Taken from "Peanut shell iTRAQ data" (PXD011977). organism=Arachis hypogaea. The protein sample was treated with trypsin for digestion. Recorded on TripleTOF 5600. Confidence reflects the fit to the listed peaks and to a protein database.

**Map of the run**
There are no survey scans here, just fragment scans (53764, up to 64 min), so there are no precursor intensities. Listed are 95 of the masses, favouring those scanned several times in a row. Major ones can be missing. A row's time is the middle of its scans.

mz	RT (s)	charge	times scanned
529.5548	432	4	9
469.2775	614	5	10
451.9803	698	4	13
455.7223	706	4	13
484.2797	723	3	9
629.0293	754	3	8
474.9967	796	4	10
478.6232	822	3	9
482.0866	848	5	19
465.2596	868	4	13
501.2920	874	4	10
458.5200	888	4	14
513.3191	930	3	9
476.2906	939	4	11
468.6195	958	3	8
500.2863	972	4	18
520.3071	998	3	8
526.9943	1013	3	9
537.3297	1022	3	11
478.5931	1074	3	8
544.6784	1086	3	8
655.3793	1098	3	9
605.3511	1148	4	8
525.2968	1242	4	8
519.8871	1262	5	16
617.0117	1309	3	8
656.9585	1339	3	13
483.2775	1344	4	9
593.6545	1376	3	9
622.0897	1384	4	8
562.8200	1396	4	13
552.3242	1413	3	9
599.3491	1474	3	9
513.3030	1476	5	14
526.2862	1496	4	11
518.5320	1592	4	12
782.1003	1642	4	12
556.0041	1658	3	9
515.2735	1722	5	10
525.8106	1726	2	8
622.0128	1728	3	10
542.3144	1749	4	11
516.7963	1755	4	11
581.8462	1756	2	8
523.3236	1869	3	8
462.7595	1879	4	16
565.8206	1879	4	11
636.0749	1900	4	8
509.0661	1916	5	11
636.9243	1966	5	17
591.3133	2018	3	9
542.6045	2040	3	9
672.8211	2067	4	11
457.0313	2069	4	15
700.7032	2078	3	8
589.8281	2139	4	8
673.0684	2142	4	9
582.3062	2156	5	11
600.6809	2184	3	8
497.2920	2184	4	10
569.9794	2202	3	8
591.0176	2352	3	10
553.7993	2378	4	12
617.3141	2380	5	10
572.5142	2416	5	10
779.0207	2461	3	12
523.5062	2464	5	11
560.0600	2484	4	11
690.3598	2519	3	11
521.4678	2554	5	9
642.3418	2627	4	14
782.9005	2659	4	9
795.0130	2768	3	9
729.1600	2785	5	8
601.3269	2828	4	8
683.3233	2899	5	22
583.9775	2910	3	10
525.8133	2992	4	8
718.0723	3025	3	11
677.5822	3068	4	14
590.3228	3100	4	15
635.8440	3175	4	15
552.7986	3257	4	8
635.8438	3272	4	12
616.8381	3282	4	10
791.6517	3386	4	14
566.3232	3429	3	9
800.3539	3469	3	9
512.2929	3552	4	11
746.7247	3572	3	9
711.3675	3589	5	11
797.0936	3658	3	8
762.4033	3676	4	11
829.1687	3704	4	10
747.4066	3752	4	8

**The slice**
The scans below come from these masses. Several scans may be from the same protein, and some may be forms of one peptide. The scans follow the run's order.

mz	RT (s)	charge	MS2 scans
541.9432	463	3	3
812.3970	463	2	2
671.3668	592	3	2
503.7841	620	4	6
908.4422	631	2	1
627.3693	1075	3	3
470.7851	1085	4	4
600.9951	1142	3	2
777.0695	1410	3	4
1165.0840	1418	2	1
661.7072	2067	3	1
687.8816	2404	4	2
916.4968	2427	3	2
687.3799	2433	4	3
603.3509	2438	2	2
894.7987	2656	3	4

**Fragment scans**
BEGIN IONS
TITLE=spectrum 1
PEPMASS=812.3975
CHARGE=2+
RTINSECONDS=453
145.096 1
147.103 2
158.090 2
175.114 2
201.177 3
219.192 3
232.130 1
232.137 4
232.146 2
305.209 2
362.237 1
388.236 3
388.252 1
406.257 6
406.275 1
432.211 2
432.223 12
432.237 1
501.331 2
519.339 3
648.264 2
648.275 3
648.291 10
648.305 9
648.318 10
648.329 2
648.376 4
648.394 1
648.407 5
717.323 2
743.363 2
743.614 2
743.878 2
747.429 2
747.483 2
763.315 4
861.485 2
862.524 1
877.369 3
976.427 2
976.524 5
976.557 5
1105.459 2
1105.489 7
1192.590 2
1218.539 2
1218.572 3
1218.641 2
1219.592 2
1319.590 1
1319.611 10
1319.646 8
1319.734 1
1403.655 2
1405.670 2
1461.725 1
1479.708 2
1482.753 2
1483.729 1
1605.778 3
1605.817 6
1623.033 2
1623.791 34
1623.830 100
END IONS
Ions assigned:
232.137  y2
432.223  y4
648.291  y6
763.315  y7
877.369  y8
976.427  y9
1105.489  y10
1218.572  y11
406.257  b1
519.339  b2
648.394  b3
861.485  b5
976.524  b6
1192.590  b8
158.090  y1-NH3
501.331  b2-H2O
305.209  intact tag
Top hit: (+304.21)-TIEVNN(+0.98)TDAEGR
Confidence: 99%
Alternative assignments: none
Protein: Cytosol aminopeptidase domain-containing protein (Ahy_A01g001368, A0A445EN18)

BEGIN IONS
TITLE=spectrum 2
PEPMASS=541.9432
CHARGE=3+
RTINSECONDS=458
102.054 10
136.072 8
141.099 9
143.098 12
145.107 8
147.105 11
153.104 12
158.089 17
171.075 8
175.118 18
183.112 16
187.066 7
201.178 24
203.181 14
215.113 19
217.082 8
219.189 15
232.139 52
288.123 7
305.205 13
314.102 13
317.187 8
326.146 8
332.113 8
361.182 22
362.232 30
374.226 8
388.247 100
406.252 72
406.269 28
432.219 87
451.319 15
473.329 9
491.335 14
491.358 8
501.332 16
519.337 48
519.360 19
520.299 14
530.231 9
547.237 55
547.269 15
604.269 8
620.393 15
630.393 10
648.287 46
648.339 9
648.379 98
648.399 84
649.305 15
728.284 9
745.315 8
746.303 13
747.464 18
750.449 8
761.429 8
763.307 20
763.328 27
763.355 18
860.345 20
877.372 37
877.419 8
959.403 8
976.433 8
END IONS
The same neutral mass as scan 1, in a different charge state and at about the same time. The peaks in common include that scan's b2, b3, y2, y4, y6, y7, y8 and y9.
Ions assigned:
175.118  y1
232.139  y2
361.182  y3
432.219  y4
547.237  y5
648.287  y6
763.328  y7
877.372  y8
976.433  y9
326.146  y9+++
519.337  b2
648.379  b3
747.464  b4
215.113  y2-NH3
745.315  y7-H2O
746.303  y7-NH3
860.345  y8-NH3
959.403  y9-NH3
501.332  b2-H2O
491.358  a2
620.393  a3
217.082  int(N(+0.98)T)
102.054  immonium E
Top hit: (+304.21)-TIEVNN(+0.98)TDAEGR
Confidence: 98%
Alternative assignments: none
Protein: Cytosol aminopeptidase domain-containing protein (Ahy_A01g001368, A0A445EN18)

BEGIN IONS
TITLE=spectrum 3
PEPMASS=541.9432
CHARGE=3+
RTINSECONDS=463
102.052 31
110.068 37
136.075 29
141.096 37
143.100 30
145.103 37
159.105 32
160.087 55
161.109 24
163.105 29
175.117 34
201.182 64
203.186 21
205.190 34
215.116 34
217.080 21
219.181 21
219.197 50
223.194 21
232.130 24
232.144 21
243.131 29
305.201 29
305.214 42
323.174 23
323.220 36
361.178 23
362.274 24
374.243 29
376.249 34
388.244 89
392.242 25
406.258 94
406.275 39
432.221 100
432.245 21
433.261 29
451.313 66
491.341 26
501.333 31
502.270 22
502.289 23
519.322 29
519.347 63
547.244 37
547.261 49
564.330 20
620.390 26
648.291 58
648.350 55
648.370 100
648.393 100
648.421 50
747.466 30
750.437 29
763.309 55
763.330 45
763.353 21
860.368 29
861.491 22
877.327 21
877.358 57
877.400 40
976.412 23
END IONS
Same precursor as scan 2 and at about the same time. Shared peaks include scan 2's y2, y3, y4, y5, y6, y7, y8 and y9.
Ions assigned:
175.117  y1
232.144  y2
361.178  y3
432.221  y4
547.244  y5
648.291  y6
763.330  y7
877.358  y8
976.412  y9
406.258  b1
519.347  b2
648.393  b3
747.466  b4
861.491  b5
215.116  y2-NH3
501.333  b2-H2O
491.341  a2
620.390  a3
Top hit: (+304.21)-TIEVNN(+0.98)TDAEGR
Confidence: 95%
Alternative assignments: none
Protein: Cytosol aminopeptidase domain-containing protein (Ahy_A01g001368, A0A445EN18)

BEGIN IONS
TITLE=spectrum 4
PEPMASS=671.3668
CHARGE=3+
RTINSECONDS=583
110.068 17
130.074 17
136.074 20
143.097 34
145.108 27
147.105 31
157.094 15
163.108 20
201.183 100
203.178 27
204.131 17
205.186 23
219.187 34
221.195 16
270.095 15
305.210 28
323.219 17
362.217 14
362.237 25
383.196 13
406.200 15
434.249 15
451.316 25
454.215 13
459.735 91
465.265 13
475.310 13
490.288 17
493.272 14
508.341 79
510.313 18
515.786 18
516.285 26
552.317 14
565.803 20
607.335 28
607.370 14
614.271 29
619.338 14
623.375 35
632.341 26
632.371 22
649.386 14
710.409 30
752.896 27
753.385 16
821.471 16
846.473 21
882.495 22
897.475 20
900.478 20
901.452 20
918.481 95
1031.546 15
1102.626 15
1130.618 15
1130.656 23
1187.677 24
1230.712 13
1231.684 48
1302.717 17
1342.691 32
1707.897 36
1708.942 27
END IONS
Ions assigned:
451.316  y1
508.341  y2
623.375  y3
710.409  y4
882.495  y6
362.237  b1
493.272  b2
649.386  b3
918.481  b6
459.735  b6++
1031.546  b7
516.285  b7++
1130.618  b8
1231.684  b9
1302.717  b10
752.896  b12++
632.341  b3-NH3
900.478  b6-H2O
901.452  b6-NH3
607.335  b9-H2O++
383.196  int(PGDI)
Top hit: (+304.21)-GMRPGDIVTASN(+0.98)GK(+304.21)
Confidence: 99%
Alternative assignments: none
Protein: Cytosol aminopeptidase domain-containing protein (Ahy_A01g001368, A0A445EN18)

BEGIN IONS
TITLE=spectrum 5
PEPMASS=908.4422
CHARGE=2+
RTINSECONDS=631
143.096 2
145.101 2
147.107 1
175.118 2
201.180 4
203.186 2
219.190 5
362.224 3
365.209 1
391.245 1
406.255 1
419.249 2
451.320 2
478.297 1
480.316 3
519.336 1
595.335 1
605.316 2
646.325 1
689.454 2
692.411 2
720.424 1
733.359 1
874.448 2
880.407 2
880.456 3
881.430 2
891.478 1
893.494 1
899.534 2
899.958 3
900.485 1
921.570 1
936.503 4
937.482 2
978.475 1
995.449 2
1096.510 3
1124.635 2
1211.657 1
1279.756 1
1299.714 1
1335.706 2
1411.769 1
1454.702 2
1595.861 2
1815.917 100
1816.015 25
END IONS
Ions assigned:
175.118  y1
733.359  y7
995.449  y9
1096.510  y10
1454.702  y14
419.249  b2
720.424  b5
936.503  b7
478.297  a3
899.958  prec-NH3++
1815.917  prec
Top hit: (+304.21)-GGSTITDFQSQSGAR
Confidence: 90%
Alternative assignments: none
Protein: K Homology domain-containing protein (Ahy_A09g042730, A0A444XRP0)

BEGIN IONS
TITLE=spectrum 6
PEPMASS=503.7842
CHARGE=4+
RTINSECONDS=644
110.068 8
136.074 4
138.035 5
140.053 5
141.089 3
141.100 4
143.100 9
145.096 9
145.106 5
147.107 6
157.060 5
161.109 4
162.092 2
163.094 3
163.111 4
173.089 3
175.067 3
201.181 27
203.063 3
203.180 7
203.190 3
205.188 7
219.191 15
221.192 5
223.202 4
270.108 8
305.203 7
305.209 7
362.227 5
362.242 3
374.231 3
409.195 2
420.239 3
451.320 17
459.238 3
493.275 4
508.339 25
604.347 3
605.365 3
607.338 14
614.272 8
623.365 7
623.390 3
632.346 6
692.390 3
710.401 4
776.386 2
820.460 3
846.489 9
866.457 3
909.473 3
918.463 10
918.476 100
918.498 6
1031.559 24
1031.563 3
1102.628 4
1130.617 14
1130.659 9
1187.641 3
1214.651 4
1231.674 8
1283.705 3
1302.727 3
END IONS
The same neutral mass as scan 4, in a different charge state. The peaks in common include scan 4's b7, b8, b9, b10, y1, y2, y3 and y4.
Ions assigned:
451.320  y1
508.339  y2
623.365  y3
710.401  y4
493.275  b2
918.476  b6
1031.559  b7
1130.617  b8
1231.674  b9
1302.727  b10
692.390  y4-H2O
632.346  b3-NH3
1214.651  b9-NH3
607.338  b9-H2O++
1102.628  a8
270.108  int(PGD)
Top hit: (+304.21)-GMRPGDIVTASN(+0.98)GK(+304.21)
Confidence: 90%
Alternative assignments: none
Protein: Cytosol aminopeptidase domain-containing protein (Ahy_A01g001368, A0A445EN18)

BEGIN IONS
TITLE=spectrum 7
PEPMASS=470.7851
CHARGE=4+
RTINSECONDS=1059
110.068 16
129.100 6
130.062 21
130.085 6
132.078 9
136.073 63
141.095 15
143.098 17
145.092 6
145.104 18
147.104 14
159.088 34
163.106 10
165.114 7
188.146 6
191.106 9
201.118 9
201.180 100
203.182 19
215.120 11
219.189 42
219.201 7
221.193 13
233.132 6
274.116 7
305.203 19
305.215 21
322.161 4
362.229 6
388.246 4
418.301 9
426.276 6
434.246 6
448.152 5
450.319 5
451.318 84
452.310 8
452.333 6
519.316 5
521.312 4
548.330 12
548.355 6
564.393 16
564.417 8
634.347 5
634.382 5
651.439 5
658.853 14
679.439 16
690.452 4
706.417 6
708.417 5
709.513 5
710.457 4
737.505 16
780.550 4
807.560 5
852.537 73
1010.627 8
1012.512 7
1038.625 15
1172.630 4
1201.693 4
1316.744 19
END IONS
Ions assigned:
451.318  y1
564.393  y2
679.439  y3
737.505  b1
852.537  b2
1038.625  b3
1201.693  b4
658.853  b5++
709.513  a1
1010.627  a3
136.073  immonium Y
305.215  intact tag
Top hit: (+304.21)-K(+304.21)DWYDIK(+304.21)
Confidence: 99%
Alternative assignments: none
Protein: Small ribosomal subunit protein eS1 (Ahy_B04g069428, A0A444ZCL6)

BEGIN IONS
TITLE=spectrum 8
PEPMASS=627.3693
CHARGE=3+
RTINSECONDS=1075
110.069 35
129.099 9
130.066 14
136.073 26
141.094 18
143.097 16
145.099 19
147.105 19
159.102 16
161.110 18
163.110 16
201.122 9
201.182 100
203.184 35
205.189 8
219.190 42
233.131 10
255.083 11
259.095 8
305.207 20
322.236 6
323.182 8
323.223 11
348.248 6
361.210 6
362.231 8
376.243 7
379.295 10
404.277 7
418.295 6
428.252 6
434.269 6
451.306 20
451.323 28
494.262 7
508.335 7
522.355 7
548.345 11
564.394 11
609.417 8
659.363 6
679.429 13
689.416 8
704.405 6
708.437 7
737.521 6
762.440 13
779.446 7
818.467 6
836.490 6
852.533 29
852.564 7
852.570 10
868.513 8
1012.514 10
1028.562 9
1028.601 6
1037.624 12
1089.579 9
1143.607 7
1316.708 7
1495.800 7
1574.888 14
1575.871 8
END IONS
The same neutral mass as scan 7, in a different charge state and at about the same time. The peaks in common include that scan's b1, b2, y1, y2 and y3.
Ions assigned:
451.323  y1
564.394  y2
679.429  y3
1028.562  y5
1143.607  y6
737.521  b1
852.533  b2
1316.708  b5
136.073  immonium Y
Top hit: (+304.21)-K(+304.21)DWYDIK(+304.21)
Confidence: 99%
Alternative assignments: none
Protein: Small ribosomal subunit protein eS1 (Ahy_B04g069428, A0A444ZCL6)

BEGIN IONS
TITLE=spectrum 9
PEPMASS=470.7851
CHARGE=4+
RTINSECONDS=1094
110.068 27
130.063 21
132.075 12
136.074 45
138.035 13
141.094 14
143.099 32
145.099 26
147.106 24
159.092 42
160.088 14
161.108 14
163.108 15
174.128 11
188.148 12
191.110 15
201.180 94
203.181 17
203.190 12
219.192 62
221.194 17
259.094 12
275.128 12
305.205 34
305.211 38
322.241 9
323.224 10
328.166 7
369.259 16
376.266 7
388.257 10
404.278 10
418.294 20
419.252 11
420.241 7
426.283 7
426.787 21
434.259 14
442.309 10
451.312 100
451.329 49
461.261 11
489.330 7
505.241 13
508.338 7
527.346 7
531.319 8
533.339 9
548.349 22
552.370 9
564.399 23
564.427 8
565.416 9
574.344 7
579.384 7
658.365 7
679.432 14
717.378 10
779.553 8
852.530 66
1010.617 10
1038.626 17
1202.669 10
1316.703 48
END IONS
The same precursor as scan 7. Shared peaks include that scan's b2, b3, y1, y2 and y3.
Ions assigned:
451.312  y1
564.399  y2
679.432  y3
369.259  b1++
852.530  b2
1038.626  b3
1316.703  b5
1010.617  a3
136.074  immonium Y
159.092  immonium W
305.211  intact tag
Top hit: (+304.21)-K(+304.21)DWYDIK(+304.21)
Confidence: 99%
Alternative assignments: none
Protein: Small ribosomal subunit protein eS1 (Ahy_B04g069428, A0A444ZCL6)

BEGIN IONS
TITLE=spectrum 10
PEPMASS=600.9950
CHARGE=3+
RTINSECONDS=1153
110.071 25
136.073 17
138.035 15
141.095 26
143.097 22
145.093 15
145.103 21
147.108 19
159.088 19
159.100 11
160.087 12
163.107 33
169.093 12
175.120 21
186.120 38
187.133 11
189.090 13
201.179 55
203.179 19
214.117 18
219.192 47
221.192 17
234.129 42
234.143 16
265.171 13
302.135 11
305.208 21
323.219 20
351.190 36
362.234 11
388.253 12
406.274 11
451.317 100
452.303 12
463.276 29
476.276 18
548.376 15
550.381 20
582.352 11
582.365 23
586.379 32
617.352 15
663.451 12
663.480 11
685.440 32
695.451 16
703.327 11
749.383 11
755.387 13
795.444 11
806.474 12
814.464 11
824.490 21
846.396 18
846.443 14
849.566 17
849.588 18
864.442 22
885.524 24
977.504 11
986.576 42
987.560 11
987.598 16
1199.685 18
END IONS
Ions assigned:
451.317  y1
582.365  y2
695.451  y3
824.490  y4
463.276  b2
617.352  b4
977.504  b7
806.474  y4-H2O
846.396  b6-H2O
Top hit: (+304.21)-TGPGC(+57.02)SIELMK(+304.21)
Confidence: 99%
Alternative assignments: none
Protein: Cytosol aminopeptidase domain-containing protein (Ahy_A01g001368, A0A445EN18)

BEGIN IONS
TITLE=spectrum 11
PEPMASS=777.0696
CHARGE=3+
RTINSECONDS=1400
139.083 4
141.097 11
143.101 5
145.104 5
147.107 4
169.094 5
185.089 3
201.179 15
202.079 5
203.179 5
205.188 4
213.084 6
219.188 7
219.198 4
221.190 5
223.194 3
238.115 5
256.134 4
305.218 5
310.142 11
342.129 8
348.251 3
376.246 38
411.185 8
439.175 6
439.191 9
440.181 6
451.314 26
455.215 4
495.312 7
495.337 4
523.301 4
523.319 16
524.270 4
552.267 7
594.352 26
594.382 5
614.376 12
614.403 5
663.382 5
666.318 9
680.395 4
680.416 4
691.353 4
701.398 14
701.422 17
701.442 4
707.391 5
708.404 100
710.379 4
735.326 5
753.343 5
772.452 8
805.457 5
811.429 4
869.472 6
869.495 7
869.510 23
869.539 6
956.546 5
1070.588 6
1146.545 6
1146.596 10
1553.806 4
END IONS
Ions assigned:
451.314  y1
614.376  y2
701.422  y3
772.452  y4
869.510  y5
956.546  y6
1070.588  y7
811.429  y12++
376.246  b1
523.319  b2
594.352  b3
708.404  b4
805.457  b5
1146.596  b8
348.251  a1
310.142  int(PPD)
342.129  int(PDE)
455.215  int(PDEL)
552.267  int(PPDEL)
666.318  int(PPDELN)
305.218  intact tag
Top hit: (+304.21)-AFANPPDELNSPASYK(+304.21)
Confidence: 99%
Alternative assignments: none
Protein: DUF3700 domain-containing protein (Ahy_A08g040233, A0A445BYK5)

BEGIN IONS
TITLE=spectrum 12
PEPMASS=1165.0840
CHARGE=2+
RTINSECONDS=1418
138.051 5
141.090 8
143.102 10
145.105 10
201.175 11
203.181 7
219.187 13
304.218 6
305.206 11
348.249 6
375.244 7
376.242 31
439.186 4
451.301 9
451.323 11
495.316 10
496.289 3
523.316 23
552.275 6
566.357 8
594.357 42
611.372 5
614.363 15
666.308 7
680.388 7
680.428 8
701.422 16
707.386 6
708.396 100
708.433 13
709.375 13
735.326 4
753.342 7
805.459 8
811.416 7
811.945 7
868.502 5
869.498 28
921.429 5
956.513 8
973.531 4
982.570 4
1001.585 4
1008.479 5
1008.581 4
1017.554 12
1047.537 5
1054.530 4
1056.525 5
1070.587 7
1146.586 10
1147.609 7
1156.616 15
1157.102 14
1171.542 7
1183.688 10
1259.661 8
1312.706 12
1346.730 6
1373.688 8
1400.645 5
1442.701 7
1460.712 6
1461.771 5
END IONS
Same neutral mass as scan 11, at another charge and at about the same time. Shared peaks include that scan's b4, b5, b8, y1, y3, y5, y7 and y12++.
Ions assigned:
451.323  y1
701.422  y3
869.498  y5
1070.587  y7
1312.706  y9
811.416  y12++
523.316  b2
594.357  b3
708.396  b4
805.459  b5
1146.586  b8
1259.661  b9
1373.688  b10
1460.712  b11
1442.701  b11-H2O
348.249  a1
495.316  a2
566.357  a3
1156.616  prec-NH3++
439.186  int(PPDE)
666.308  int(PPDELN)
Top hit: (+304.21)-AFANPPDELNSPASYK(+304.21)
Confidence: 99%
Alternative assignments: none
Protein: DUF3700 domain-containing protein (Ahy_A08g040233, A0A445BYK5)

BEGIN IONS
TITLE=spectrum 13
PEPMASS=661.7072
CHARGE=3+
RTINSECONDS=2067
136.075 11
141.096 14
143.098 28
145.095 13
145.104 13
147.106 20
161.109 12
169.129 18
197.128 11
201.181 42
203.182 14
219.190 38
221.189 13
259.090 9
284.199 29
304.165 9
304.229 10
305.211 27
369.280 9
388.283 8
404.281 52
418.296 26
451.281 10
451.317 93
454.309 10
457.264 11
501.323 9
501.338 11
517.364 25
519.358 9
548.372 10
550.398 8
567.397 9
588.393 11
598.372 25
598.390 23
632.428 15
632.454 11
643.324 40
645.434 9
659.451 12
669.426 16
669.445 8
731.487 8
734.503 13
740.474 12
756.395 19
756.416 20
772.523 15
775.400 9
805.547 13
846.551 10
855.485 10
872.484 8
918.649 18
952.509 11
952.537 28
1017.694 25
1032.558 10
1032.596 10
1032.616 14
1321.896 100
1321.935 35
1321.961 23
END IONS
Ions assigned:
451.317  y1
598.390  y2
669.426  y3
740.474  y4
284.199  b3
454.309  b5
567.397  b6
756.416  y12-H2O++
Top hit: IGLIGLGQTTSTTAAFK(+304.21)
Confidence: 90%
Alternative assignments: none
Protein: Cytosol aminopeptidase domain-containing protein (Ahy_A01g001368, A0A445EN18)

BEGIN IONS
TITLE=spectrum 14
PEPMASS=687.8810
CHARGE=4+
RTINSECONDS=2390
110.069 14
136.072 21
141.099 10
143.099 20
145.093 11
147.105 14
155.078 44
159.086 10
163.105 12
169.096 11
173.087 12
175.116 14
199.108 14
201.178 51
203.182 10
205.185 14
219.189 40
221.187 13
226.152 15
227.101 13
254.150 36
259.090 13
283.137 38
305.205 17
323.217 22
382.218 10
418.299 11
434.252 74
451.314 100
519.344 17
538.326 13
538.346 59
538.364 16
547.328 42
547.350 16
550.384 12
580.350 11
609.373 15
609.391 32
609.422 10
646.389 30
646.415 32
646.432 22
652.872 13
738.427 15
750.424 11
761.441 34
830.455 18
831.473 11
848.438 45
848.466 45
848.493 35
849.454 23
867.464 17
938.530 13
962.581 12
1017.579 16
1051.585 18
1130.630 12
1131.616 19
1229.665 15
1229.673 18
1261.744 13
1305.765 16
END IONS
Ions assigned:
451.314  y1
538.346  y2
609.391  y3
738.427  y4
867.464  y5
1051.585  y7
652.872  y10++
434.252  b1
547.350  b2
646.415  b3
761.441  b4
848.466  b5
1229.665  b9
849.454  y5-H2O
830.455  b5-H2O
519.344  a2
254.150  int(PGV)
283.137  int(PAN)
Top hit: (+304.21)-ELVN(+0.98)SPANVLTPGVLAEEASK(+304.21) picked at isotope +1
Confidence: 90%
Alternative assignments: none
Protein: Cytosol aminopeptidase domain-containing protein (Ahy_A01g001368, A0A445EN18)

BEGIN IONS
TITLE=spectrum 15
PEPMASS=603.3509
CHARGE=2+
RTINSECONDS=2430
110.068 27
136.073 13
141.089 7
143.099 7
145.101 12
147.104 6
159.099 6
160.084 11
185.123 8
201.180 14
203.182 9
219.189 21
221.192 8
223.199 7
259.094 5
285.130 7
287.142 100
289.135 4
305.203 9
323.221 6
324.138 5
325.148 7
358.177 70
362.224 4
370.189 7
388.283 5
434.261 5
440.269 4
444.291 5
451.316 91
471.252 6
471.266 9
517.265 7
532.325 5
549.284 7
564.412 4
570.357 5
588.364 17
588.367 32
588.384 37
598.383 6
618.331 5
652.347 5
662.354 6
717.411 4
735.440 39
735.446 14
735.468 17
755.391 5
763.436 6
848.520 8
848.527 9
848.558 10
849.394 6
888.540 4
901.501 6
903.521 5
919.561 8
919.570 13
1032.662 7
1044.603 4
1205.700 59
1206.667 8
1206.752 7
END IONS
Ions assigned:
451.316  y1
588.384  y2
735.446  y3
848.527  y4
919.570  y5
1032.662  y6
287.142  b2
358.177  b3
471.266  b4
618.331  b5
755.391  b6
1205.700  prec
110.068  immonium H
Top hit: (+42.01)-MLAIFHK(+304.21)
Confidence: 99%
Alternative assignments: none
Protein: DUF3700 domain-containing protein (Ahy_A08g040233, A0A445BYK5)

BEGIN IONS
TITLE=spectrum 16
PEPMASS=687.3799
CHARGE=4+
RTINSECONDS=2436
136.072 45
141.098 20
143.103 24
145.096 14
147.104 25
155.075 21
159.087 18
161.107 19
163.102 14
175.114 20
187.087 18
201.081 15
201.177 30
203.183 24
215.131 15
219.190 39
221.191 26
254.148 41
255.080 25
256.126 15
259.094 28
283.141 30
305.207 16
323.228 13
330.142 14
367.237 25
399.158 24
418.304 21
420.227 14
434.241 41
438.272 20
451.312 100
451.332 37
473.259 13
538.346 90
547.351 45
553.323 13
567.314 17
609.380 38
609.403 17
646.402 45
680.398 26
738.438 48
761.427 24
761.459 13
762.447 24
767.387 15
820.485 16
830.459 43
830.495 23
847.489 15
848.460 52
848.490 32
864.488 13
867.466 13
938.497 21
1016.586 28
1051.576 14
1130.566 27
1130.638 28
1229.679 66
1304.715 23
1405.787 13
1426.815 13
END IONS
Ions assigned:
451.312  y1
538.346  y2
609.380  y3
738.438  y4
867.466  y5
434.241  y5++
938.497  y6
1051.576  y7
1304.715  y10
1405.787  y11
646.402  b3
847.489  b5
567.314  y8-NH3++
830.459  b5-NH3
254.148  int(PGV)
256.126  int(SPA)
Top hit: (+304.21)-ELVNSPANVLTPGVLAEEASK(+304.21)
Confidence: 99%
Alternative assignments: none
Protein: Cytosol aminopeptidase domain-containing protein (Ahy_A01g001368, A0A445EN18)

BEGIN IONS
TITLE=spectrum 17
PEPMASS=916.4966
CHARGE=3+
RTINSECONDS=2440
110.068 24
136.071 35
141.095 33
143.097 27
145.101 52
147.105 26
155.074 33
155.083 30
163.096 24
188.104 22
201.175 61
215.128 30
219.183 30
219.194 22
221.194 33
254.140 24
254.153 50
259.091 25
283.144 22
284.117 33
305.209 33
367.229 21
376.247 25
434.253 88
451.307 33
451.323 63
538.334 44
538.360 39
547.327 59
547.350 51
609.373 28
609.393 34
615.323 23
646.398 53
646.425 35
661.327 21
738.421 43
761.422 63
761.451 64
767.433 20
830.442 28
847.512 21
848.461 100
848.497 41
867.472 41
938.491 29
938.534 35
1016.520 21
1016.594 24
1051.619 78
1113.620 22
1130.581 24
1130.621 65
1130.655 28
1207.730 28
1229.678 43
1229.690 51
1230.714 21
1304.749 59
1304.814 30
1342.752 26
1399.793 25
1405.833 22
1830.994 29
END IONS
Compared with scan 16, this peptide measures about 0.98 Da heavier. The peaks in common include that scan's b3, y1, y2, y3, y4, y5 and y6. Shifted by that mass: scan 16's b5 to 848.461.
Ions assigned:
451.323  y1
538.360  y2
609.393  y3
738.421  y4
867.472  y5
938.491  y6
1304.749  y10
434.253  b1
547.350  b2
646.398  b3
761.422  b4
848.461  b5
1130.581  b8
1229.678  b9
1342.752  b10
830.442  b5-H2O
Top hit: (+304.21)-ELVN(+0.98)SPANVLTPGVLAEEASK(+304.21)
Confidence: 99%
Alternative assignments: none
Protein: Cytosol aminopeptidase domain-containing protein (Ahy_A01g001368, A0A445EN18)

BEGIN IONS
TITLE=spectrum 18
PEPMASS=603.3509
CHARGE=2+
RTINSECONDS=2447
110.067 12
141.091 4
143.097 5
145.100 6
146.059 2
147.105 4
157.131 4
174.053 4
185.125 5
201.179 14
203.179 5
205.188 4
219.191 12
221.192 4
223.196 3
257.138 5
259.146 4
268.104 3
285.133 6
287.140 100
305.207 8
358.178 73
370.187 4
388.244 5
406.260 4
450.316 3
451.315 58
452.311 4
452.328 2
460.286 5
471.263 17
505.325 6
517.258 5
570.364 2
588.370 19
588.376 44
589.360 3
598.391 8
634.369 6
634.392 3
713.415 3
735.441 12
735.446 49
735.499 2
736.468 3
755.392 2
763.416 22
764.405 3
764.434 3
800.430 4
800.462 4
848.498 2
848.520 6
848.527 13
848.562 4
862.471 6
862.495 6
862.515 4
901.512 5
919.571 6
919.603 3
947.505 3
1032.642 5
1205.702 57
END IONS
Same precursor as scan 15 and at about the same time. The peaks in common include that scan's b4, b6, y1, y2, y3, y4, y5 and y6.
Ions assigned:
451.315  y1
588.376  y2
735.446  y3
848.527  y4
919.571  y5
460.286  y5++
1032.642  y6
287.140  b2
358.178  b3
471.263  b4
755.392  b6
570.364  y2-H2O
259.146  a2
1205.702  prec
257.138  int(FH-CO)
285.133  int(FH)
Top hit: (+42.01)-MLAIFHK(+304.21)
Confidence: 99%
Alternative assignments: none
Protein: DUF3700 domain-containing protein (Ahy_A08g040233, A0A445BYK5)

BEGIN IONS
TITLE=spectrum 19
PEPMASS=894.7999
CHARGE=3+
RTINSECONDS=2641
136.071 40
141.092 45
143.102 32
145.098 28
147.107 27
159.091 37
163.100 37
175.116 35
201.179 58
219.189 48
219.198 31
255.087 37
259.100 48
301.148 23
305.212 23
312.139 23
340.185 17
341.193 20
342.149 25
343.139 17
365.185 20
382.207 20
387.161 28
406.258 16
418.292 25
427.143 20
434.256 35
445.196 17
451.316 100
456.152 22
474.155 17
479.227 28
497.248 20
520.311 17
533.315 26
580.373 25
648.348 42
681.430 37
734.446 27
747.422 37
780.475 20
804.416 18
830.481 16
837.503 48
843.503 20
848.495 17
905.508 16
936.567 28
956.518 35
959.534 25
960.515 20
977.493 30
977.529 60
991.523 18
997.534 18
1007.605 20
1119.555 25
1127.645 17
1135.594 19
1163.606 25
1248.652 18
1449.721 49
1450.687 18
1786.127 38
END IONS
Ions assigned:
451.316  y1
780.475  y4
837.503  y5
936.567  y6
1007.605  y7
434.256  b1
533.315  b2
648.348  b3
747.422  b4
977.493  b6
1163.606  b7
406.258  a1
1135.594  a7
445.196  int(DVTE)
159.091  immonium W
305.212  intact tag
Top hit: (+304.21)-EVDVTEWNGDILAVGVTEK(+304.21)
Confidence: 99%
Alternative assignments: none
Protein: Cytosol aminopeptidase domain-containing protein (Ahy_A01g001368, A0A445EN18)

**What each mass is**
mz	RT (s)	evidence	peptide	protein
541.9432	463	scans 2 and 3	(+304.21)-TIEVNN(+0.98)TDAEGR	Cytosol aminopeptidase domain-containing protein (A0A445EN18)
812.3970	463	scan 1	(+304.21)-TIEVNN(+0.98)TDAEGR	Cytosol aminopeptidase domain-containing protein (A0A445EN18)
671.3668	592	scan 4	(+304.21)-GMRPGDIVTASN(+0.98)GK(+304.21)	Cytosol aminopeptidase domain-containing protein (A0A445EN18)
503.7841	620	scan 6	(+304.21)-GMRPGDIVTASN(+0.98)GK(+304.21)	Cytosol aminopeptidase domain-containing protein (A0A445EN18)
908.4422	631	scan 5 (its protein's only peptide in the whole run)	(+304.21)-GGSTITDFQSQSGAR	K Homology domain-containing protein (A0A444XRP0) (rests on one peptide)
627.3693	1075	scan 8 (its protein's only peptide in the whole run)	(+304.21)-K(+304.21)DWYDIK(+304.21)	Small ribosomal subunit protein eS1 (A0A444ZCL6) (rests on one peptide)
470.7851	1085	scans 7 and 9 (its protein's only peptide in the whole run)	(+304.21)-K(+304.21)DWYDIK(+304.21)	Small ribosomal subunit protein eS1 (A0A444ZCL6) (rests on one peptide)
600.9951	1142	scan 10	(+304.21)-TGPGC(+57.02)SIELMK(+304.21)	Cytosol aminopeptidase domain-containing protein (A0A445EN18)
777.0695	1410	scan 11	(+304.21)-AFANPPDELNSPASYK(+304.21)	DUF3700 domain-containing protein (A0A445BYK5)
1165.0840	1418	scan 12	(+304.21)-AFANPPDELNSPASYK(+304.21)	DUF3700 domain-containing protein (A0A445BYK5)
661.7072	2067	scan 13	IGLIGLGQTTSTTAAFK(+304.21)	Cytosol aminopeptidase domain-containing protein (A0A445EN18)
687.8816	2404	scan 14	(+304.21)-ELVN(+0.98)SPANVLTPGVLAEEASK(+304.21) picked at isotope +1	Cytosol aminopeptidase domain-containing protein (A0A445EN18)
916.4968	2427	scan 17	(+304.21)-ELVN(+0.98)SPANVLTPGVLAEEASK(+304.21)	Cytosol aminopeptidase domain-containing protein (A0A445EN18)
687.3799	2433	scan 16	(+304.21)-ELVNSPANVLTPGVLAEEASK(+304.21)	Cytosol aminopeptidase domain-containing protein (A0A445EN18)
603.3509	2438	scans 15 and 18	(+42.01)-MLAIFHK(+304.21)	DUF3700 domain-containing protein (A0A445BYK5)
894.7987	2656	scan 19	(+304.21)-EVDVTEWNGDILAVGVTEK(+304.21)	Cytosol aminopeptidase domain-containing protein (A0A445EN18)

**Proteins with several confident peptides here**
- Scans 1, 2, 3, 4, 6, 10, 13, 14, 16, 17 and 19: 6 peptides of Cytosol aminopeptidase domain-containing protein (Ahy_A01g001368, A0A445EN18). These scans cover residues 77-95, 150-166, 262-282, 356-366 and 407-432 of its 576 residues.
- Scans 11, 12, 15 and 18: 2 peptides of DUF3700 domain-containing protein (Ahy_A08g040233, A0A445BYK5). These scans cover residues 1-23 of its 255 residues.